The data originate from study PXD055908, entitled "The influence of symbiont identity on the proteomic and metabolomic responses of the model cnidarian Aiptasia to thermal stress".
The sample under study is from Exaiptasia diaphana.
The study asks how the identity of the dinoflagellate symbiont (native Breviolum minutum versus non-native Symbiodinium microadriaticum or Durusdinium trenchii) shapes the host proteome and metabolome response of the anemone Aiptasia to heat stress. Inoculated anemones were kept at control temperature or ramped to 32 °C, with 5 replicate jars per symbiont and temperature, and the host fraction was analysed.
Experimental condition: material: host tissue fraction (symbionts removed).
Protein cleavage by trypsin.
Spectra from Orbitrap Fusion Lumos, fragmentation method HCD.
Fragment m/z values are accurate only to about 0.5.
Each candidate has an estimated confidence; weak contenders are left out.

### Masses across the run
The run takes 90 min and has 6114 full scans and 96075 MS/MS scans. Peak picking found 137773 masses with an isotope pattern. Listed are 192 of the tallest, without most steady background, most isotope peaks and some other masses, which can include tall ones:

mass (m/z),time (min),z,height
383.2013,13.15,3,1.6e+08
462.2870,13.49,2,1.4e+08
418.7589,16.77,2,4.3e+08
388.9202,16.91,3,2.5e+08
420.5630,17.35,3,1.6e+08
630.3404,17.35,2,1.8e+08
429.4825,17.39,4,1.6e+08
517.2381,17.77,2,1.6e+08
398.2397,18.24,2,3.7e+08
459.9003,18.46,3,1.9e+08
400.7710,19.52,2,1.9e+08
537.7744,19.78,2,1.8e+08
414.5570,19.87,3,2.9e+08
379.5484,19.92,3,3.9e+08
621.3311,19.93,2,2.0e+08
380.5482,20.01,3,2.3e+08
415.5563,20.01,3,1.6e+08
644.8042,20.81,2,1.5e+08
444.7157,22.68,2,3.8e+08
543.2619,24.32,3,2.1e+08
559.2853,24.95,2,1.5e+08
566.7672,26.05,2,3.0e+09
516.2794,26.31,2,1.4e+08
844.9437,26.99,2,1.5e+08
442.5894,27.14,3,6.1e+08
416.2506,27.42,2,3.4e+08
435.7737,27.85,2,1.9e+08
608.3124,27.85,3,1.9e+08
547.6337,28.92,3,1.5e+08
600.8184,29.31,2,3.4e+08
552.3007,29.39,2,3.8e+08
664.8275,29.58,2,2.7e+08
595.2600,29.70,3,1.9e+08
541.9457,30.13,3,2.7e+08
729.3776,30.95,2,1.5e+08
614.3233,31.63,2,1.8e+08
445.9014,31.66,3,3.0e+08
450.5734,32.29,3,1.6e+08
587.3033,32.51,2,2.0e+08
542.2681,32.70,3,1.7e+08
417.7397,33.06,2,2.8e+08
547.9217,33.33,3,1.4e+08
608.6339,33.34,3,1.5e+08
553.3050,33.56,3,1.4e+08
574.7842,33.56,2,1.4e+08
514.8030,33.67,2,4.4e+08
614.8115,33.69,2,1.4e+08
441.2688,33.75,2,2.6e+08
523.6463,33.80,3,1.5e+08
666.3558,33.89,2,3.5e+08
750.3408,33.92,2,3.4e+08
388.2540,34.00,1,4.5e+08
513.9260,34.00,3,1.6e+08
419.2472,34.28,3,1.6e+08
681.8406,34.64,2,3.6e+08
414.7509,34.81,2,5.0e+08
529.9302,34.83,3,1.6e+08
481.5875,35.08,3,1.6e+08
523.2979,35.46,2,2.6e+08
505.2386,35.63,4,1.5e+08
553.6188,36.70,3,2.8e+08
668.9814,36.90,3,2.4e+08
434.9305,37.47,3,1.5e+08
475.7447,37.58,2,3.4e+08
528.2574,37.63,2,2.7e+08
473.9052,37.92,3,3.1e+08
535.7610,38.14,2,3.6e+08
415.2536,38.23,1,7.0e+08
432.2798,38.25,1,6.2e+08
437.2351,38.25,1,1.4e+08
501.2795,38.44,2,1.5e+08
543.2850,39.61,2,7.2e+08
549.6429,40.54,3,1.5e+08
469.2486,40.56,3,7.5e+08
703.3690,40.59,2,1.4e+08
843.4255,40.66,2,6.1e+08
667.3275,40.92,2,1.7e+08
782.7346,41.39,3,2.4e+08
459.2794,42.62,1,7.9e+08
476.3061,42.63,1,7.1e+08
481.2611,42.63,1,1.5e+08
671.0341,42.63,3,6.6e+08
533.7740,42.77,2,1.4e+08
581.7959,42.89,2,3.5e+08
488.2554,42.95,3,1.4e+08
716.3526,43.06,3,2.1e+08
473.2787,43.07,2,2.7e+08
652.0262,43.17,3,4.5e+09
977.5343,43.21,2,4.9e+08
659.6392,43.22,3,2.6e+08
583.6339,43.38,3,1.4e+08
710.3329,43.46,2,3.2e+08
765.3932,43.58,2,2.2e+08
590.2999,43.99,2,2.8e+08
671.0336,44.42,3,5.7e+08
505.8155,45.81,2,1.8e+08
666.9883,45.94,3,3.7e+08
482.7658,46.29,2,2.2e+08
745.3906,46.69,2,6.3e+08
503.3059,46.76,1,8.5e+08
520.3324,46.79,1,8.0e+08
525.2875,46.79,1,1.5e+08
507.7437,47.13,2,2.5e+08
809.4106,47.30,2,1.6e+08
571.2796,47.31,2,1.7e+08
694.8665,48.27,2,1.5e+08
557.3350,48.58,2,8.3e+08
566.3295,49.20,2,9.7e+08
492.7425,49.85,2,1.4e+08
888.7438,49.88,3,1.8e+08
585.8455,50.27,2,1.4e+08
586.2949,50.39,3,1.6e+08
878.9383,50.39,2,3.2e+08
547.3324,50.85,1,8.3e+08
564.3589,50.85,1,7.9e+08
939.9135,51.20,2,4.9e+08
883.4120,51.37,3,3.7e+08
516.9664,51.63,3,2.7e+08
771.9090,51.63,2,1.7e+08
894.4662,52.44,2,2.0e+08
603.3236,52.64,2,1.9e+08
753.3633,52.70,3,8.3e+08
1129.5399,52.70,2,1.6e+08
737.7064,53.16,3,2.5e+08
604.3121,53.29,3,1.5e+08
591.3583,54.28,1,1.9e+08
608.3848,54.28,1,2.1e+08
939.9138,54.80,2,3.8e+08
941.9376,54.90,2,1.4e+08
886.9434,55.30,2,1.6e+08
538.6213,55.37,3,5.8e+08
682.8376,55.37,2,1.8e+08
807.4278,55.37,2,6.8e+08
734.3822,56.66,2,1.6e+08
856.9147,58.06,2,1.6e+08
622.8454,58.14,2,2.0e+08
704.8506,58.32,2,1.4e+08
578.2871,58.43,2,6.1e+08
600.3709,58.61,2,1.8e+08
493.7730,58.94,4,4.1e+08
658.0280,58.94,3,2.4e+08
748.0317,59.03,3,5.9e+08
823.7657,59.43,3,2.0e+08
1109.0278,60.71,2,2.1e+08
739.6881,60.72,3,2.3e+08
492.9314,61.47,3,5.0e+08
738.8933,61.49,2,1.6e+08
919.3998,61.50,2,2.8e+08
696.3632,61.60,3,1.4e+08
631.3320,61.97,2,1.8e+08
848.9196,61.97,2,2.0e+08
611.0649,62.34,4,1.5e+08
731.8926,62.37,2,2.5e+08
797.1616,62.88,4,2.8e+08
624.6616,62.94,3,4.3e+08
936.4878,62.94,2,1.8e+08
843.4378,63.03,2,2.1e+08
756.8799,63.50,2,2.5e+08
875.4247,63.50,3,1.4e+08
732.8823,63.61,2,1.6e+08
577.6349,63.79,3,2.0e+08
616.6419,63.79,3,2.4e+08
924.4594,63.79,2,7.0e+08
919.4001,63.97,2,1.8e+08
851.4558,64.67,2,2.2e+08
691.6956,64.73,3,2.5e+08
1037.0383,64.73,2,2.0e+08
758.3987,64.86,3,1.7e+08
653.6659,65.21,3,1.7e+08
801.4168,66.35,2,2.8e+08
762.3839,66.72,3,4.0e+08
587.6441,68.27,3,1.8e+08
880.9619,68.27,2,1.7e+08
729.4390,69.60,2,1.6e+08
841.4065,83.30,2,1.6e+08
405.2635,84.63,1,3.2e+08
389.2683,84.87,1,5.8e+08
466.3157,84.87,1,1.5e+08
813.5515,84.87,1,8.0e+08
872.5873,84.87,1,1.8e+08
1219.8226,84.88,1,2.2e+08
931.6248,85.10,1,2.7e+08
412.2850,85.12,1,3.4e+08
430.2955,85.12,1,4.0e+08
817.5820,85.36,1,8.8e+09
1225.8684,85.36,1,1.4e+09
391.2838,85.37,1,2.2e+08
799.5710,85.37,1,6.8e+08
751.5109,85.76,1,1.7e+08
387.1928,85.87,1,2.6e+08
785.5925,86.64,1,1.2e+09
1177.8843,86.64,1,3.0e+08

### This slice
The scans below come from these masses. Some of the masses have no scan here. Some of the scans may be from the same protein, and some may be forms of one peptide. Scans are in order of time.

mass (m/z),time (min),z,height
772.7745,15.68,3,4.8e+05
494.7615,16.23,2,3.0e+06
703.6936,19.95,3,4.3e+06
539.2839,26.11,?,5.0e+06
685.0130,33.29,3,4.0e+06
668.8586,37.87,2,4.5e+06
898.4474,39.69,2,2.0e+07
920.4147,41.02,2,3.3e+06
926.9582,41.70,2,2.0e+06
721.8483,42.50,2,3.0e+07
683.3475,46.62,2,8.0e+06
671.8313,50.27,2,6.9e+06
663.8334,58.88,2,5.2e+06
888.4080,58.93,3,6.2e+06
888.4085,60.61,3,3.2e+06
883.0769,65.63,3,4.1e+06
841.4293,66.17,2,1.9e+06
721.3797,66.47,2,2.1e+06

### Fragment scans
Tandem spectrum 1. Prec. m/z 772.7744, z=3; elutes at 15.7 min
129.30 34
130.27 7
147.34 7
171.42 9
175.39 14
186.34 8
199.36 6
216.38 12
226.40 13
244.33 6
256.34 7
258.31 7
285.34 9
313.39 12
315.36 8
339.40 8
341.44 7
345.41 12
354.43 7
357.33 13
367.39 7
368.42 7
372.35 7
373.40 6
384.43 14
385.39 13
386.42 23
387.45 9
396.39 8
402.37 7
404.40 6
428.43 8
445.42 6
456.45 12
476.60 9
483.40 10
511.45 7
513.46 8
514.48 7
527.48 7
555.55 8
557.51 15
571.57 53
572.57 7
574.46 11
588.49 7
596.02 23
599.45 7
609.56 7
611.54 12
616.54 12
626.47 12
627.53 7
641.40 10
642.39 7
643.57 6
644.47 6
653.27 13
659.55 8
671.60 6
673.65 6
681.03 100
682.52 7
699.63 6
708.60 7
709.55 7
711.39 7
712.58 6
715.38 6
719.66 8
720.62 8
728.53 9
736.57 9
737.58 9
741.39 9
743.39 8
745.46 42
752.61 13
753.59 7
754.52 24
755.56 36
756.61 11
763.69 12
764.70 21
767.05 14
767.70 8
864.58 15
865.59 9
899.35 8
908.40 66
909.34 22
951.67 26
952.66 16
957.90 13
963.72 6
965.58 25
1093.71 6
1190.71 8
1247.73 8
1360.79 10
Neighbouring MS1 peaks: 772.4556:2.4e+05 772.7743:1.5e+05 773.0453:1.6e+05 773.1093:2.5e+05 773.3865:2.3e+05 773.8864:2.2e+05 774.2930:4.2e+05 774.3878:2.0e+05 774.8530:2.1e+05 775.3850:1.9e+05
Peptide: QSSVVPSKPTPGAKPTAAPKPAAK isolated at M+1, 0.98
Source protein: Adenylyl cyclase-associated protein (A0A913XY35)
Annotated peaks: y1-18 (129.30); y4 (386.42); y4 iso1 (387.45); b4 (402.37); y10(2+) (476.60); b5-18 (483.40); b12-18(2+) (574.46); y6 (611.54); y14(2+) (653.27); y7 (682.52); y19(2+) (908.40); y10 (951.67); y10 iso1 (952.66); y20(2+) (957.90); b20(2+) (965.58); y13-17 (1190.71)

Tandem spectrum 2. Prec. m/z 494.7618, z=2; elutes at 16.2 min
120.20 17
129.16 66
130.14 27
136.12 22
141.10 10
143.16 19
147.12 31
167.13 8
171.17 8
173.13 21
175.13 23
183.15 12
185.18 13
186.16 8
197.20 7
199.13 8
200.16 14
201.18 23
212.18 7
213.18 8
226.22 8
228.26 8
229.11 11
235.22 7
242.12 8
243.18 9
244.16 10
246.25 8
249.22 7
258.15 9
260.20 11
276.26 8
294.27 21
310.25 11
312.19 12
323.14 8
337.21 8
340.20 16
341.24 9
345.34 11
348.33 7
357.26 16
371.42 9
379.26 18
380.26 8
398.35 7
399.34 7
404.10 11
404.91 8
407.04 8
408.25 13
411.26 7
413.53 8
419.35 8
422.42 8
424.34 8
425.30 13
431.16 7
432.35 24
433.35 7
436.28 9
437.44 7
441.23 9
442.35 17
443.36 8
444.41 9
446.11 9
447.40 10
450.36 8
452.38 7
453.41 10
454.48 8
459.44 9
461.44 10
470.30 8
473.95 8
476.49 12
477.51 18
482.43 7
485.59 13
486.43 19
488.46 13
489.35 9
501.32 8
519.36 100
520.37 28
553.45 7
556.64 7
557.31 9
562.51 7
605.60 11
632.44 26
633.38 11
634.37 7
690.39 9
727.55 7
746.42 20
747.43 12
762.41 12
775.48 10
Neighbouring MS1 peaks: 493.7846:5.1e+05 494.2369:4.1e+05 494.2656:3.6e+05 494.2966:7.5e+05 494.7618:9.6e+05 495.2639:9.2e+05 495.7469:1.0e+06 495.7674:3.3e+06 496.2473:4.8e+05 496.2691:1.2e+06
Peptide: AGNNISSGLR, 0.99
Source protein: Adenylyl cyclase-associated protein (A0A913XY35)
Annotated peaks: b2 (129.16); y1 (175.13); b3-17 (226.22); b3 (243.18); b4-17 (340.20); y3 (345.34); b4 (357.26); y4 (432.35); y4 iso1 (433.35); b5-18 (452.38); y9(2+) (459.44); b5 (470.30); y5-18 (501.32); y5 (519.36); y5 iso1 (520.37); b6 (557.31); y6 (632.44); y6 iso1 (633.38); y7 (746.42); y7 iso1 (747.43)

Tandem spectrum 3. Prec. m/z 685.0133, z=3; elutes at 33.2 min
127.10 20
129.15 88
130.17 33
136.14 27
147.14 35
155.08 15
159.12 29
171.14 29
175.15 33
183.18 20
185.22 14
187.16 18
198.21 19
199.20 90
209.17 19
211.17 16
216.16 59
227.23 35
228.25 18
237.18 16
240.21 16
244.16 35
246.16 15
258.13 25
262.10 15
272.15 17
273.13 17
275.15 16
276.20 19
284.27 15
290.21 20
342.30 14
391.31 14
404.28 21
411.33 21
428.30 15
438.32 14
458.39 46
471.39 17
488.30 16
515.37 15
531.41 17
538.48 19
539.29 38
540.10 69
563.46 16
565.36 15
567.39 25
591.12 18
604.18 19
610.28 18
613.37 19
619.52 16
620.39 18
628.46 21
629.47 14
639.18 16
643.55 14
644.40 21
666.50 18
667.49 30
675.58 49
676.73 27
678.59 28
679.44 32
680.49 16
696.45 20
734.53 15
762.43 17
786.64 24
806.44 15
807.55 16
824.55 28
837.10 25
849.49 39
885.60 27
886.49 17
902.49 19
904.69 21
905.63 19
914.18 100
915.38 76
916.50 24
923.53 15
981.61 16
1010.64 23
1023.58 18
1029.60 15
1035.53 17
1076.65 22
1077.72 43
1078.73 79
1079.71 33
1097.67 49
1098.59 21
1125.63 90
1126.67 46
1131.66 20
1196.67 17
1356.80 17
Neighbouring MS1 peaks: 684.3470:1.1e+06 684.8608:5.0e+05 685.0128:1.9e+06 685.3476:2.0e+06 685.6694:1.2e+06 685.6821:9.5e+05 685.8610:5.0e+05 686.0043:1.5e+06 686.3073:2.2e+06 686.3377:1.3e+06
Peptide: LLGPTSQC(cam)VSSVQEYKEK, 0.99
Source protein: Adenylyl cyclase-associated protein (A0A913XY35)
Annotated peaks: y1-18 (129.15); imm. Y (136.14); y1 (147.14); a2 (199.20); b2-18 (209.17); b2 (227.23); y2 (276.20); b3 (284.27); y3 (404.28); y4 (567.39); y5 (696.45); y13(2+) (786.64); y6-18 (806.44); y6 (824.55); y14(2+) (837.10); y15(2+) (885.60); y16(2+) (914.18); y7 (923.53); y8 (1010.64); y9 (1097.67); y9 iso1 (1098.59); y10 (1196.67); y11 (1356.80)

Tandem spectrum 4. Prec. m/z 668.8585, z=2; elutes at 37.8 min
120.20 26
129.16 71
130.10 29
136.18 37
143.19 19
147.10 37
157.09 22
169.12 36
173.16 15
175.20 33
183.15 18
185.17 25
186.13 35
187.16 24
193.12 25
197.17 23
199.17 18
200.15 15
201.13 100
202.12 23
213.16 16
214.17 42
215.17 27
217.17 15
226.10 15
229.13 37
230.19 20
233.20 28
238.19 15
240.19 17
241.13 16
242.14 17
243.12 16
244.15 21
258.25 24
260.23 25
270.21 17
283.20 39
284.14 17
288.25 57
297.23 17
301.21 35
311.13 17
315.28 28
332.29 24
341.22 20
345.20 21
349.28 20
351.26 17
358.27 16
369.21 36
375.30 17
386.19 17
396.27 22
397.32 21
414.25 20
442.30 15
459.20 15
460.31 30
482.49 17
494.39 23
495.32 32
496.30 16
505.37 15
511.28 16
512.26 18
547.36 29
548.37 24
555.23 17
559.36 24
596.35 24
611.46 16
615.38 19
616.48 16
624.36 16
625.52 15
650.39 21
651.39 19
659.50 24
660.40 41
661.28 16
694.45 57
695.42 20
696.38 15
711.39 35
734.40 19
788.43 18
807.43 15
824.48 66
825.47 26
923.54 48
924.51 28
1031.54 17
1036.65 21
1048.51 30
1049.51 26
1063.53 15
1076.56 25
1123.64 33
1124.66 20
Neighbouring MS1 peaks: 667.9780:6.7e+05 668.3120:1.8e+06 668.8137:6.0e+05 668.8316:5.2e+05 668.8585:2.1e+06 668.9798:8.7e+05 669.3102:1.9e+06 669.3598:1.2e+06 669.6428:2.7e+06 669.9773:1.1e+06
Peptide: VNSLVLDTYGQK, 0.99
Source protein: Serine protease K12H4.7 (A0A913XFG2)
Annotated peaks: y1-18 (129.16); imm. Y (136.18); y1 (147.10); a2 (186.13); b2-17 (197.17); b2 (214.17); b3-18 (283.20); b3 (301.21); y3 (332.29); b4-18 (396.27); b4 (414.25); y4 (495.32); y5 (596.35); y6 (711.39); y7-17 (807.43); y7 (824.48); y8 (923.54); y8 iso1 (924.51); y9 (1036.65); y10 (1123.64); y10 iso1 (1124.66)

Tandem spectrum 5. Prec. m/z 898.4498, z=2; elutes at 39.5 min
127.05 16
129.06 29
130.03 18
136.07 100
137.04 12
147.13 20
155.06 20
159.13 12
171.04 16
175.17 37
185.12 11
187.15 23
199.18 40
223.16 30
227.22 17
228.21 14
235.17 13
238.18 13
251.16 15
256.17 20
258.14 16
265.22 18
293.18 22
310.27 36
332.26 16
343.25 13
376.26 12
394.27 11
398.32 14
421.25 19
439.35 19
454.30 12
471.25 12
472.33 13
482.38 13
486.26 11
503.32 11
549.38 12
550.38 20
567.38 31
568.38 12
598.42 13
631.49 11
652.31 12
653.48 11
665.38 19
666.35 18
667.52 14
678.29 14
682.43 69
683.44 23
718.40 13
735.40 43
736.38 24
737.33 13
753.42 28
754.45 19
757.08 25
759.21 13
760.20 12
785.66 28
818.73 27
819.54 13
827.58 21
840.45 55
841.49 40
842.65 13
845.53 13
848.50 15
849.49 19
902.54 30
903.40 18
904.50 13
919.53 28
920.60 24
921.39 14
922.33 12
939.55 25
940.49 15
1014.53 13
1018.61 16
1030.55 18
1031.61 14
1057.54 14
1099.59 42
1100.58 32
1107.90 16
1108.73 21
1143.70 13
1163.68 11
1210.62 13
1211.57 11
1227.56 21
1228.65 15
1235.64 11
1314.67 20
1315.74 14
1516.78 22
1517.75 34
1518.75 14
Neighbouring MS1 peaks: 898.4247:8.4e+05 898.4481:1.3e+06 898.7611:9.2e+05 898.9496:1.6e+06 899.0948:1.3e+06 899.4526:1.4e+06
Against scan 3, the neutral mass is about 257.13 Da lighter. Shared peaks include that scan's b2 and y1. Shifted by that mass: scan 3's y4 to 310.27 (y2 here), y5 to 439.35 (y3 here), y6 to 567.38 (y4 here), y8 to 753.42 (y6 here), y9 to 840.45 (y7 here).
Peptide: LLGPTSQC(cam)VSSVQEYK, 0.99
Source protein: Adenylyl cyclase-associated protein (A0A913XY35)
Annotated peaks: imm. Y (136.07); y1 (147.13); a2 (199.18); b2 (227.22); a3 (256.17); y2-17 (293.18); y2 (310.27); y3-18 (421.25); y3 (439.35); a5 (454.30); b5 (482.38); y9(2+) or y4-17 (550.38); y4 (567.38); y4 iso1 (568.38); y6-18 (735.40); y6 (753.42); y13(2+) (757.08); y14(2+) (785.66); y7 (840.45); y8 (939.55); y8 iso1 (940.49); y9 (1099.59); y9 iso1 (1100.58); y10-17 (1210.62); y10-17 iso1 (1211.57); y10 (1227.56); y10 iso1 (1228.65); y11 (1314.67); y11 iso1 (1315.74)

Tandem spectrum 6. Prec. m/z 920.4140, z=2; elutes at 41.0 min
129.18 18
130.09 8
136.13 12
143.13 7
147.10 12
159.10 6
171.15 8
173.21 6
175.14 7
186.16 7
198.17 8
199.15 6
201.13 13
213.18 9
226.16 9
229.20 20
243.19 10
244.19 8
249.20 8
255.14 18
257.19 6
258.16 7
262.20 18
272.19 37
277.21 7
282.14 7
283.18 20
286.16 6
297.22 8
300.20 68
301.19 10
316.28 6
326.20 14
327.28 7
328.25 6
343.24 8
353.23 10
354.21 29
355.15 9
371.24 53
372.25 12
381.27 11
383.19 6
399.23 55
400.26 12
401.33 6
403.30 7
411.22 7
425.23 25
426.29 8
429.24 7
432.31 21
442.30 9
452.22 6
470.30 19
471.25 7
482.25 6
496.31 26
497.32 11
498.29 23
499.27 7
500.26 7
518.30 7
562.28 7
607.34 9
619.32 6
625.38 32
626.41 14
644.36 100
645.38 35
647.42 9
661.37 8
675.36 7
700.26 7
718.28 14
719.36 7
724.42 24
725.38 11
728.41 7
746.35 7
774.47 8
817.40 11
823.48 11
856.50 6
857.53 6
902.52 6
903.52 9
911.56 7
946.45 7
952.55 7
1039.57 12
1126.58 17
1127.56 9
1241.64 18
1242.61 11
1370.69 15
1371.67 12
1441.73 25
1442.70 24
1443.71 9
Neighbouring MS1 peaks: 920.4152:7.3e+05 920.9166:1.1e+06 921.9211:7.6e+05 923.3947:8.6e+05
Peptide: GGGGAVAEDSSEVVEAYDK, 0.99
Source protein: Adenylyl cyclase-associated protein (A0A913XY35)
Annotated peaks: y1-18 (129.18); imm. Y (136.13); y1 (147.10); a4 (201.13); b4 (229.20); y2 (262.20); a5 (272.19); b5-18 (282.14); b5-17 (283.18); b5 (300.20); a6 (371.24); b6-18 (381.27); b6 (399.23); b6 iso1 (400.26); y3 (425.23); y3 iso1 (426.29); a7 (442.30); b7-18 (452.22); b7 (470.30); b7 iso1 (471.25); y4 (496.31); y4 iso1 (497.32); y5-18 (607.34); y5 (625.38); y5 iso1 (626.41); y6 (724.42); y6 iso1 (725.38); y7 (823.48); prec-18(2+) (911.56); y8 (952.55); y9 (1039.57); y10 (1126.58); y10 iso1 (1127.56); y11 (1241.64); y11 iso1 (1242.61); y12 (1370.69); y12 iso1 (1371.67); y13 (1441.73); y13 iso1 (1442.70)

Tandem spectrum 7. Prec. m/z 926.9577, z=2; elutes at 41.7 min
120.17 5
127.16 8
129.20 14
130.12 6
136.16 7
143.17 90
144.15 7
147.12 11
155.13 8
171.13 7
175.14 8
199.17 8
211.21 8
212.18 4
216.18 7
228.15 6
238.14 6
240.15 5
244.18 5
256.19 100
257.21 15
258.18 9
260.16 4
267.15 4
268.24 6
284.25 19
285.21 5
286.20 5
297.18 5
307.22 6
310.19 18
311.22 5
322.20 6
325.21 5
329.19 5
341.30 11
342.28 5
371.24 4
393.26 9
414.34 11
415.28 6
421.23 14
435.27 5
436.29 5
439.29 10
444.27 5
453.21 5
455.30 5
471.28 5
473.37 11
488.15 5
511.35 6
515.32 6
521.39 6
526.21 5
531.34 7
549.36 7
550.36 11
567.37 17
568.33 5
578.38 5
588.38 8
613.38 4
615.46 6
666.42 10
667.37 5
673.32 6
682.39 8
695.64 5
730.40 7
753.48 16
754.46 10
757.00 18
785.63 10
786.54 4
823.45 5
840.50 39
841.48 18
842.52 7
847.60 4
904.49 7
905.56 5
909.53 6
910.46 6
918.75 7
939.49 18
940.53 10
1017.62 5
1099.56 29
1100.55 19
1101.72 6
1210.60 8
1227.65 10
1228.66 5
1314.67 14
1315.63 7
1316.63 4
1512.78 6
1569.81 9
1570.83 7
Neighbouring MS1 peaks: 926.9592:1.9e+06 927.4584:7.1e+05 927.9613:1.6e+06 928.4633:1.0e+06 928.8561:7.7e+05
Relative to scan 5, this peptide measures about 57.02 Da heavier. Recurring here: that scan's y6, y7, y8, y9, y10, y11, y13(2+) and y14(2+). Moved by the same mass: that scan's b2 to 284.25.
Peptide: (cam)-LLGPTSQC(cam)VSSVQEYK, 0.85
Source protein: Adenylyl cyclase-associated protein (A0A913XY35)
Annotated peaks: y1-18 (129.20); imm. Y (136.16); a1 (143.17); y1 (147.12); b1 (171.13); a2 (256.19); b2 (284.25); y2 (310.19); b3 (341.30); y3-18 (421.23); y3 (439.29); a5 (511.35); b5-18 (521.39); y4-18 (549.36); y4-17 or y9(2+) (550.36); y4 (567.37); y4 iso1 (568.33); y5 (666.42); y5 iso1 (667.37); y6 (753.48); b7 (754.46); y13(2+) (757.00); y14(2+) (785.63); y7-17 (823.45); y7 (840.50); y7 iso1 (841.48); y8 (939.49); y8 iso1 (940.53); y9 (1099.56); y10-17 (1210.60); y10 (1227.65); y10 iso1 (1228.66); y11 (1314.67); y11 iso1 (1315.63); y13 (1512.78); y14 (1569.81); y14 iso1 (1570.83)

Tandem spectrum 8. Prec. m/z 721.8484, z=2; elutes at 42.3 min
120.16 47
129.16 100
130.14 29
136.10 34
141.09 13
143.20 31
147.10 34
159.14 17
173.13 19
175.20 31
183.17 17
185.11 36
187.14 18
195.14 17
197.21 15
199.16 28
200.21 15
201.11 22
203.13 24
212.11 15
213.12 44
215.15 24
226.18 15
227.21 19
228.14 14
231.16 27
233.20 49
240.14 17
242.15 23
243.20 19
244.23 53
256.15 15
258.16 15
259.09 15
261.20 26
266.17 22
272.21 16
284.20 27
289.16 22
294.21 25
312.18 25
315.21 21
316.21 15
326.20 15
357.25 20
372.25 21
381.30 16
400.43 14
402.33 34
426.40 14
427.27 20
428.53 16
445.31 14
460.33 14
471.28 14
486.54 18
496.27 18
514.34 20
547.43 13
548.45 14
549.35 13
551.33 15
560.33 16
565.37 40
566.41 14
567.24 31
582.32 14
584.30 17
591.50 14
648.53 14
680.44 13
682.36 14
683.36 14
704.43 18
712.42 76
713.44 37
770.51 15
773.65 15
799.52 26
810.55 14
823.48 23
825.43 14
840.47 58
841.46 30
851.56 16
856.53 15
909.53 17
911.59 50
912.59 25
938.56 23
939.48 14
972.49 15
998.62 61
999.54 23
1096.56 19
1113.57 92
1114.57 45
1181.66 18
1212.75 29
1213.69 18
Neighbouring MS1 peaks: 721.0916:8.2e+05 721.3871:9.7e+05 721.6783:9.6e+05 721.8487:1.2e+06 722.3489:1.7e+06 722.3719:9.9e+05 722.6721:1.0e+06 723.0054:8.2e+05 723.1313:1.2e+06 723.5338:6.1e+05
Peptide: ETVDSAQFYLNR, 0.99
Source protein: Adenylyl cyclase-associated protein (A0A913XY35)
Annotated peaks: imm. F (120.16); imm. Y (136.10); y1 (175.20); a2 (203.13); b2-18 (213.12); b2 (231.16); y2-17 (272.21); y2 (289.16); b3-18 (312.18); y3 (402.33); b4-18 (427.27); b4 (445.31); b5-18 (514.34); y4 (565.37); y4 iso1 (566.41); y5 (712.42); y6-17 (823.48); y6 (840.47); y6 iso1 (841.46); y7 (911.59); y7 iso1 (912.59); y8 (998.62); y8 iso1 (999.54); y9-17 (1096.56); y9 (1113.57); y9 iso1 (1114.57); y10 (1212.75); y10 iso1 (1213.69)

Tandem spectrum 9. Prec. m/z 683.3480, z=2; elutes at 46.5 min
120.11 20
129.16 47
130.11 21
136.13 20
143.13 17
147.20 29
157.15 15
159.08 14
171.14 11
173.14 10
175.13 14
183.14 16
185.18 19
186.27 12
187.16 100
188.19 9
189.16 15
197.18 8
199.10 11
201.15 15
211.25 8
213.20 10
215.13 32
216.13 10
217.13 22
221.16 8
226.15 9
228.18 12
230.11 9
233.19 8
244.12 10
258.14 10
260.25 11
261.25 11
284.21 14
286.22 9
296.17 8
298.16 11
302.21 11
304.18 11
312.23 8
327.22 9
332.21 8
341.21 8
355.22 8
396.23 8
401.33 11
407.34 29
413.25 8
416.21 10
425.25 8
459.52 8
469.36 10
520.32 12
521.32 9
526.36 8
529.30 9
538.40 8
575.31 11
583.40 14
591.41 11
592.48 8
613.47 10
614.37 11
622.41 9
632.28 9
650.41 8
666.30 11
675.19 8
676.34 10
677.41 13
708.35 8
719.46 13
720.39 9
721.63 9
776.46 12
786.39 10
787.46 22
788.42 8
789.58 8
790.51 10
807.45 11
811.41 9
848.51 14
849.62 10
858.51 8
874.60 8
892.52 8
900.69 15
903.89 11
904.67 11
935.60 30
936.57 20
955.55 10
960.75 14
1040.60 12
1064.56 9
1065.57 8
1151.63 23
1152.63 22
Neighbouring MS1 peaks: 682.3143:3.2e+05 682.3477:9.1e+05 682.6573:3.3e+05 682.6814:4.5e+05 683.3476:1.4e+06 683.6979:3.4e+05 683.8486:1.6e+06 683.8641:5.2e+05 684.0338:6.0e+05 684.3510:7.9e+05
Peptide: DVSESEQAIFIK, 0.99
Source protein: Serine protease K12H4.7 (A0A913XFG2)
Annotated peaks: imm. F (120.11); y1-18 (129.16); y1 (147.20); a2 (187.16); b2-18 (197.18); b2 (215.13); y2 (260.25); b3-18 (284.21); b3 (302.21); y3 (407.34); b4-18 (413.25); y4 (520.32); y5 (591.41); y6 (719.46); y7 (848.51); y8 (935.60); y8 iso1 (936.57); y9 (1064.56); y10 (1151.63)

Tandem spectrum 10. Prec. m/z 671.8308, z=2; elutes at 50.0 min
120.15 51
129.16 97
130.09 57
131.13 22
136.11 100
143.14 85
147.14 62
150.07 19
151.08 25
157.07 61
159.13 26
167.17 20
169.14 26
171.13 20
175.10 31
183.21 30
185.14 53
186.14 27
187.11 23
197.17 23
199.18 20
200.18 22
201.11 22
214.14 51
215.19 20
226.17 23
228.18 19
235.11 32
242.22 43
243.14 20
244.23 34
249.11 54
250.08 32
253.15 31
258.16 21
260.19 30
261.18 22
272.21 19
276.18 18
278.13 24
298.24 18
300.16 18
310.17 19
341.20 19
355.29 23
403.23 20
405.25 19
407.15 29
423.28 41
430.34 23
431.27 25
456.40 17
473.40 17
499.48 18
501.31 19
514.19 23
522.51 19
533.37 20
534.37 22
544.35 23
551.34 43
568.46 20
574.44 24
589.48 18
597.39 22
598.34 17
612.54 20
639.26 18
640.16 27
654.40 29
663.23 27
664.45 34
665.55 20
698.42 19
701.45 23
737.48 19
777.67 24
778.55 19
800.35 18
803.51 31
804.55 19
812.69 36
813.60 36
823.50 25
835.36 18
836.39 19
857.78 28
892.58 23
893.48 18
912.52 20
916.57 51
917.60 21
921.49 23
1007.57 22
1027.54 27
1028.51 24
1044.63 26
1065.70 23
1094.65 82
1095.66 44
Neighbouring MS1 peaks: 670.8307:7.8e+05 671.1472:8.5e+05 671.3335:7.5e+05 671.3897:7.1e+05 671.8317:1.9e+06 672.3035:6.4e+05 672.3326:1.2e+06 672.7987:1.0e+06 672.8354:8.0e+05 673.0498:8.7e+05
Peptide: TM(ox)SDDLIQYIK, 0.99
Source protein: Adenylyl cyclase-associated protein (A0A913XY35)
Annotated peaks: y1-18 (129.16); imm. Y (136.11); y1 (147.14); y2-18 (242.22); b2 (249.11); y2 (260.19); y3-18 (405.25); y3 (423.28); y4-18 (533.37); y4 (551.34); y5 (664.45); y5 iso1 (665.55); y7 (892.58); y8 (1007.57); y9 (1094.65); y9 iso1 (1095.66)

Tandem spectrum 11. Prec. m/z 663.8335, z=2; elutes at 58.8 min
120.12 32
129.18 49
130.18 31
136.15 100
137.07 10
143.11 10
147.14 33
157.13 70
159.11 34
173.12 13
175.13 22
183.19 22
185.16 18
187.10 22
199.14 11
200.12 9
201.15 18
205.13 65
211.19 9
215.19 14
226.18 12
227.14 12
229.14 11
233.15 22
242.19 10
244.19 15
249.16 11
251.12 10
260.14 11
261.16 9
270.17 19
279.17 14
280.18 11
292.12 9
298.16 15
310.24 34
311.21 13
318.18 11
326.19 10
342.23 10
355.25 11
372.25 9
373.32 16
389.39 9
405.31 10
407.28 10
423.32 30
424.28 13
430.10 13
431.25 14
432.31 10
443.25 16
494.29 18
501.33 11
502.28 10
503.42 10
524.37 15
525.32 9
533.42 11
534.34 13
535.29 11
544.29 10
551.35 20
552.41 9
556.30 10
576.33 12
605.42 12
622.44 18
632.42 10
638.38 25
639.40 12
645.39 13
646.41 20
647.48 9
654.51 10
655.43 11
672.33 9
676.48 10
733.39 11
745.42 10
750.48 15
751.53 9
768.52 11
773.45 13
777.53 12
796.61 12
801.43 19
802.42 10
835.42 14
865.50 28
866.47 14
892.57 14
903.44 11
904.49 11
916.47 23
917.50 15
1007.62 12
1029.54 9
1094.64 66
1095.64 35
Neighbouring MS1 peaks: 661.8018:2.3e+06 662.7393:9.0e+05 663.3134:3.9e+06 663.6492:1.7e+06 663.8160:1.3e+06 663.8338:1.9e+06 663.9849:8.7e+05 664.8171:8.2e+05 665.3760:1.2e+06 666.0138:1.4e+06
Against scan 10, this peptide measures about 15.99 Da lighter. Shared peaks include scan 10's y1, y2, y3, y4, y7, y8 and y9. Shifted by that mass: scan 10's b2 to 233.15.
Peptide: TMSDDLIQYIK, 0.98
Source protein: Adenylyl cyclase-associated protein (A0A913XY35)
Annotated peaks: y1-18 (129.18); imm. Y (136.15); y1 (147.14); a2 (205.13); b2-18 (215.19); b2 (233.15); y2-18 (242.19); y2 (260.14); a3 (292.12); y6(2+) (389.39); y3-18 (405.31); y3 (423.32); y4-17 (534.34); y4 (551.35); y4 iso1 (552.41); y6 (777.53); y7 (892.57); b8 (904.49); y8 (1007.62); y9 (1094.64); y9 iso1 (1095.64)

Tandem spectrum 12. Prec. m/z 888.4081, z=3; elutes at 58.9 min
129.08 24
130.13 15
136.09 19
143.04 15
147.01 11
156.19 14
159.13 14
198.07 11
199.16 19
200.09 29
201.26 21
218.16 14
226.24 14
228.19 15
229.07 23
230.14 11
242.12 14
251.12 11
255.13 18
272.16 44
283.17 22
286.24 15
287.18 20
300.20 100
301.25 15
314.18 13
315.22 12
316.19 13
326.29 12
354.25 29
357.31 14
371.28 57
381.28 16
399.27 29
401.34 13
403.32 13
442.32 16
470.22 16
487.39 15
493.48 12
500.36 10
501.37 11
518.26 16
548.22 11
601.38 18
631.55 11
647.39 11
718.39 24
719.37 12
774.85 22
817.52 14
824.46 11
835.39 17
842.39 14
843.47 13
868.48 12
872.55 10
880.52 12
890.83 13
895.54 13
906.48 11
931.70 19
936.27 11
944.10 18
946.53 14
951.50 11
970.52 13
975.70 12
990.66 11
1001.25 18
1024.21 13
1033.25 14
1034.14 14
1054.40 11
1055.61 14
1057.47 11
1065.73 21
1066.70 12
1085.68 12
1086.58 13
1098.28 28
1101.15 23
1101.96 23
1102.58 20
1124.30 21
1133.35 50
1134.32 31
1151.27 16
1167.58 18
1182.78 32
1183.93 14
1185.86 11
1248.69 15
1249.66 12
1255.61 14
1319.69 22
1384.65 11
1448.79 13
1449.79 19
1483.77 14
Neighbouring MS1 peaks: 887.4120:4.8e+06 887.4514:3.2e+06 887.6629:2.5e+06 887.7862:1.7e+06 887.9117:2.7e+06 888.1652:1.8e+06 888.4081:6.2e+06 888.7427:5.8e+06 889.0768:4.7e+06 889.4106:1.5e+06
Against scan 6, the neutral mass is about 823.39 Da heavier. The peaks in common include that scan's b4, b5, b6, b7 and y1. Moved by the same mass: scan 6's y2 to 1085.68 (y10 here), y3 to 1248.69 (y11 here), y4 to 1319.69 (y12 here), y5 to 1448.79 (y13 here).
Peptide: GGGGAVAEDSSEVVEAYDKFM(ox)SGSVAK, 0.99
Source protein: Adenylyl cyclase-associated protein (A0A913XY35)
Annotated peaks: imm. Y (136.09); y1 (147.01); y2 (218.16); b4 (229.07); a5 (272.16); b5 (300.20); a6 (371.28); b6-18 (381.28); b6 (399.27); b7 (470.22); y6 (548.22); y8 (842.39); y9 (970.52); y18(2+) (975.70); y19(2+) (1033.25); y10 (1085.68); b22(2+) (1101.96); y21(2+) (1133.35); y22(2+) (1182.78); y11 (1248.69); y11 iso1 (1249.66); y12 (1319.69); y13 (1448.79)

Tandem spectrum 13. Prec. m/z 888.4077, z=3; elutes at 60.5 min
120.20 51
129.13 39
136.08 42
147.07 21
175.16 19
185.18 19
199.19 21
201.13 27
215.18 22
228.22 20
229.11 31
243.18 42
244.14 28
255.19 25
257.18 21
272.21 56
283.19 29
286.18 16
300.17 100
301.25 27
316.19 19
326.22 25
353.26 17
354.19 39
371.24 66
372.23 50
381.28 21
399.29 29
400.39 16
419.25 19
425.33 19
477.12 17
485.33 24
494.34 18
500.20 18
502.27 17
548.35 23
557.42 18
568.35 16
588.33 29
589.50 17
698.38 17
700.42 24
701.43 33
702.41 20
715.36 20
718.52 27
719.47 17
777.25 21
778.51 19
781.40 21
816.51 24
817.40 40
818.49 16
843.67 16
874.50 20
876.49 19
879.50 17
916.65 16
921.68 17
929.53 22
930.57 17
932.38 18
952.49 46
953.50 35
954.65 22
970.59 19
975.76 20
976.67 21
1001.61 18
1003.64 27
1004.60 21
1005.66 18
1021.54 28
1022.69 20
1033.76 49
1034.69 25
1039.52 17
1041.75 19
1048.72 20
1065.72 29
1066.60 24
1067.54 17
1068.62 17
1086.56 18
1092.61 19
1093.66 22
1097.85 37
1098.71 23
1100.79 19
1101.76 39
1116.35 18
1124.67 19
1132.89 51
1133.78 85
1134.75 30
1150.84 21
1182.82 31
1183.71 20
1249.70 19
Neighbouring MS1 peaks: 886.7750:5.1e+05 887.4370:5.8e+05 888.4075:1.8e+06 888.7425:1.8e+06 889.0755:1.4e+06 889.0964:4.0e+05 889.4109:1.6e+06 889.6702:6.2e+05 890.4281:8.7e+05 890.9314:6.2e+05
The same precursor as scan 12, but 2 min later. Shared peaks include scan 12's b6, b22(2+), y1, y6, y9, y18(2+), y21(2+) and y22(2+).
Peptide: GGGGAVAEDSSEVVEAYDKFM(ox)SGSVAK, 0.90
Source protein: Adenylyl cyclase-associated protein (A0A913XY35)
Annotated peaks: imm. F (120.20); y1-18 (129.13); imm. Y (136.08); y1 (147.07); y2-17 or a4 (201.13); b4 (229.11); b5 (300.17); b6-18 (381.28); b6 (399.29); y6 (548.35); y9 (970.59); y18(2+) (975.76); y20(2+) (1097.85); b22(2+) (1101.76); y21(2+) (1132.89); y22(2+) (1182.82)

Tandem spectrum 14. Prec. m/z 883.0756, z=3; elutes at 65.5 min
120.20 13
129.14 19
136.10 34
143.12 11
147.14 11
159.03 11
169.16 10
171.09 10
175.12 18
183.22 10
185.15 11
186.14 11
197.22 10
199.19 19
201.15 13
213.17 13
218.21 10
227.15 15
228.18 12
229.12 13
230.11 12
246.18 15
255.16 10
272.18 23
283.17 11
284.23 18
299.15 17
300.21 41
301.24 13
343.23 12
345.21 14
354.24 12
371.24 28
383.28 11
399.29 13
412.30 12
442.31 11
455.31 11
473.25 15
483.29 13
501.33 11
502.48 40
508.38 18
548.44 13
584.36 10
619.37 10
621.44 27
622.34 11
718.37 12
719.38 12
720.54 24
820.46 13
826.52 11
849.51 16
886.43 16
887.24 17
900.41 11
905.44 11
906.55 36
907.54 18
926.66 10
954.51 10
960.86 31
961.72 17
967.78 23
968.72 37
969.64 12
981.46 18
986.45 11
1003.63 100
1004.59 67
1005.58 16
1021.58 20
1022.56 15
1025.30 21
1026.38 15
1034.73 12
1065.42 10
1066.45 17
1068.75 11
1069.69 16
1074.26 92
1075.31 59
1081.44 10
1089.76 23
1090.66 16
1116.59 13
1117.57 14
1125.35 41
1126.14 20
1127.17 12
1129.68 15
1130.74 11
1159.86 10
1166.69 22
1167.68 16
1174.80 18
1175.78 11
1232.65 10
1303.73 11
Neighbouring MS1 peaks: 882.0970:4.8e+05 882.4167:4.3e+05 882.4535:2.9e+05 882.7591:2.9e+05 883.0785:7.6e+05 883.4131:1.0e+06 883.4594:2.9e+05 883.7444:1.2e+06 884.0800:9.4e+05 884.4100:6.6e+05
Relative to scan 13, this peptide measures about 16.00 Da lighter. The peaks in common include scan 13's b4, b5, b6, y1 and y6. Moved by the same mass, divided by the ion's charge: that scan's y9 to 954.51, y18(2+) to 967.78, y20(2+) to 1089.76, y21(2+) to 1125.35, y22(2+) to 1174.80.
Peptide: GGGGAVAEDSSEVVEAYDKFMSGSVAK, 0.99
Source protein: Adenylyl cyclase-associated protein (A0A913XY35)
Annotated peaks: imm. F (120.20); y1-18 (129.14); imm. Y (136.10); y1 (147.14); y2-17 or a4 (201.15); y2 (218.21); b4 (229.12); b5 (300.21); b6 (399.29); y6 (548.44); y8 (826.52); y9 (954.51); y18(2+) (967.78); y19(2+) (1025.30); y10 (1069.69); y20(2+) (1089.76); y21(2+) (1125.35); y22(2+) (1174.80); y11 (1232.65); y12 (1303.73)

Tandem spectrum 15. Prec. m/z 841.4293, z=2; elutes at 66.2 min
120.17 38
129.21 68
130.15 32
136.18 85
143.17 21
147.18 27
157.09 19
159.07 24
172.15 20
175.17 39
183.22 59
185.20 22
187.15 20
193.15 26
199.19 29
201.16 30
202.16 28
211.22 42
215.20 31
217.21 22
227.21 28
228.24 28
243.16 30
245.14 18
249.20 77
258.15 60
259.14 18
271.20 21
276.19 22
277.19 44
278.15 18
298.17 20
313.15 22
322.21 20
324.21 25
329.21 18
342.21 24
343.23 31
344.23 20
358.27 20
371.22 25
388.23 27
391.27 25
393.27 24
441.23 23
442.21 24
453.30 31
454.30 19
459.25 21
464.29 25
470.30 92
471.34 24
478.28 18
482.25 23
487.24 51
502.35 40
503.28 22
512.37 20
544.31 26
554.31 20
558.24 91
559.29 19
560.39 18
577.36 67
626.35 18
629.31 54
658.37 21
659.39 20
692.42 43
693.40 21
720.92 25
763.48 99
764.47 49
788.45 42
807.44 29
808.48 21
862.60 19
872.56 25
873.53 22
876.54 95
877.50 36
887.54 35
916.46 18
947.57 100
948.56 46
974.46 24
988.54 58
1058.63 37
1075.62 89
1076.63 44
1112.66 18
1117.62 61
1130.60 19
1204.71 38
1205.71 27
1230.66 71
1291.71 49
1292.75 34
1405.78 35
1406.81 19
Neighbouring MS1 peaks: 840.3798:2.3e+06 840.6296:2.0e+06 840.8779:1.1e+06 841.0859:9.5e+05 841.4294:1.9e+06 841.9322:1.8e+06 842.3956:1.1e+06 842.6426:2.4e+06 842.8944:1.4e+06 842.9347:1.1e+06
Peptide: YLNSEQALADLAAFR, 0.99
Source protein: Serine protease K12H4.7 (A0A913XFG2)
Annotated peaks: imm. F (120.17); y1-18 (157.09); y1 (175.17); a2 (249.20); b2 (277.19); y2 (322.21); b3 (391.27); y3 (393.27); y4 (464.29); b4 (478.28); y5 (577.36); y6 (692.42); y6 iso1 (693.40); y7 (763.48); y7 iso1 (764.47); y8 (876.54); y8 iso1 (877.50); y9 (947.57); y9 iso1 (948.56); y10 (1075.62); y10 iso1 (1076.63); y11 (1204.71); y11 iso1 (1205.71); y12 (1291.71); y12 iso1 (1292.75); y13 (1405.78); y13 iso1 (1406.81)

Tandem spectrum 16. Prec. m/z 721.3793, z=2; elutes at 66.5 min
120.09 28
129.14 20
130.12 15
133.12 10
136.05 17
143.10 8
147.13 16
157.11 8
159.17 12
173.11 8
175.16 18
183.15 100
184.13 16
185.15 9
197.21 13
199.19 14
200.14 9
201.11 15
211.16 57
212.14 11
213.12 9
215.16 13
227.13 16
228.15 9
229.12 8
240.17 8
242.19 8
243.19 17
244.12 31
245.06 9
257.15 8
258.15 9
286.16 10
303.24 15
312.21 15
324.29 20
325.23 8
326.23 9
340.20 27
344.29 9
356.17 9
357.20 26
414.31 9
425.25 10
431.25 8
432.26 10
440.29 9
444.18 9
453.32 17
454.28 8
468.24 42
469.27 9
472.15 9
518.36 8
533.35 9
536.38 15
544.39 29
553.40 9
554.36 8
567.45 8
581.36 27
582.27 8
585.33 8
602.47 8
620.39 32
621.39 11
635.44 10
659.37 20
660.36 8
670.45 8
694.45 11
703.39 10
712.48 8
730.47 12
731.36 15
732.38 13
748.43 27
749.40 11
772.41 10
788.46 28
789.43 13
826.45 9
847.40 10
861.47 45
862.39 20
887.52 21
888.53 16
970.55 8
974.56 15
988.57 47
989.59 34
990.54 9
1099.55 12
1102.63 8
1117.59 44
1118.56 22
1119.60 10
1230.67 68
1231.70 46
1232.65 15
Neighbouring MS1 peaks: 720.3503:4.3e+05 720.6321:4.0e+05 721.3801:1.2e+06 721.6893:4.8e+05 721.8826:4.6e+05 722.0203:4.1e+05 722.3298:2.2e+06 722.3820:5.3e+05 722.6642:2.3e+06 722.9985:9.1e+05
Peptide: (pyro)-QIDQLLQSTEGVK, 0.99
Source protein: Serine protease K12H4.7 (A0A913XFG2)
Annotated peaks: y1-18 (129.14); y1 (147.13); a2 (197.21); y3 (303.24); a3 (312.21); b3 (340.20); y4-18 (414.31); y8(2+) (431.25); y4 (432.26); a4 (440.29); b4 (468.24); b4 iso1 (469.27); y5 (533.35); a5 (553.40); b5 (581.36); b5 iso1 (582.27); y6 (620.39); y6 iso1 (621.39); b6 (694.45); prec-18(2+) (712.48); y7-17 (731.36); y7 (748.43); y7 iso1 (749.40); y8 (861.47); y8 iso1 (862.39); y9 (974.56); y10 (1102.63)

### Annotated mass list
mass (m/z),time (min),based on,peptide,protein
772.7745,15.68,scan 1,QSSVVPSKPTPGAKPTAAPKPAAK isolated at M+1,Adenylyl cyclase-associated protein (A0A913XY35)
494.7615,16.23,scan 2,AGNNISSGLR,Adenylyl cyclase-associated protein (A0A913XY35)
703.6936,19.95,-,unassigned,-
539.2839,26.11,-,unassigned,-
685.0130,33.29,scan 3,LLGPTSQC(cam)VSSVQEYKEK,Adenylyl cyclase-associated protein (A0A913XY35)
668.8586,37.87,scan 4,VNSLVLDTYGQK,Serine protease K12H4.7 (A0A913XFG2)
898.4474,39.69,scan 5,LLGPTSQC(cam)VSSVQEYK,Adenylyl cyclase-associated protein (A0A913XY35)
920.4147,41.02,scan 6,GGGGAVAEDSSEVVEAYDK,Adenylyl cyclase-associated protein (A0A913XY35)
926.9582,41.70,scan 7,(cam)-LLGPTSQC(cam)VSSVQEYK,Adenylyl cyclase-associated protein (A0A913XY35)
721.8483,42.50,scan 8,ETVDSAQFYLNR,Adenylyl cyclase-associated protein (A0A913XY35)
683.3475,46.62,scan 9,DVSESEQAIFIK,Serine protease K12H4.7 (A0A913XFG2)
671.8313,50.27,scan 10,TM(ox)SDDLIQYIK,Adenylyl cyclase-associated protein (A0A913XY35)
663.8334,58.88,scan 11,TMSDDLIQYIK,Adenylyl cyclase-associated protein (A0A913XY35)
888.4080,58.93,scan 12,GGGGAVAEDSSEVVEAYDKFM(ox)SGSVAK,Adenylyl cyclase-associated protein (A0A913XY35)
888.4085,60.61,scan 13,GGGGAVAEDSSEVVEAYDKFM(ox)SGSVAK,Adenylyl cyclase-associated protein (A0A913XY35)
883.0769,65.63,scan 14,GGGGAVAEDSSEVVEAYDKFMSGSVAK,Adenylyl cyclase-associated protein (A0A913XY35)
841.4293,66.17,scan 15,YLNSEQALADLAAFR,Serine protease K12H4.7 (A0A913XFG2)
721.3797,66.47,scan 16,(pyro)-QIDQLLQSTEGVK,Serine protease K12H4.7 (A0A913XFG2)

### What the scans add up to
- Scans 1, 2, 3, 5, 6, 7, 8, 10, 11, 12, 13 and 14: 8 peptides of Adenylyl cyclase-associated protein (A0A913XY35). These scans cover residues 26-52, 73-90, 124-135, 156-166, 231-240 and 256-279 of its 435 residues.
- Scans 4, 9, 15 and 16: 4 peptides of Serine protease K12H4.7 (A0A913XFG2). These scans cover residues 137-151, 232-244, 320-331 and 446-457 of its 497 residues.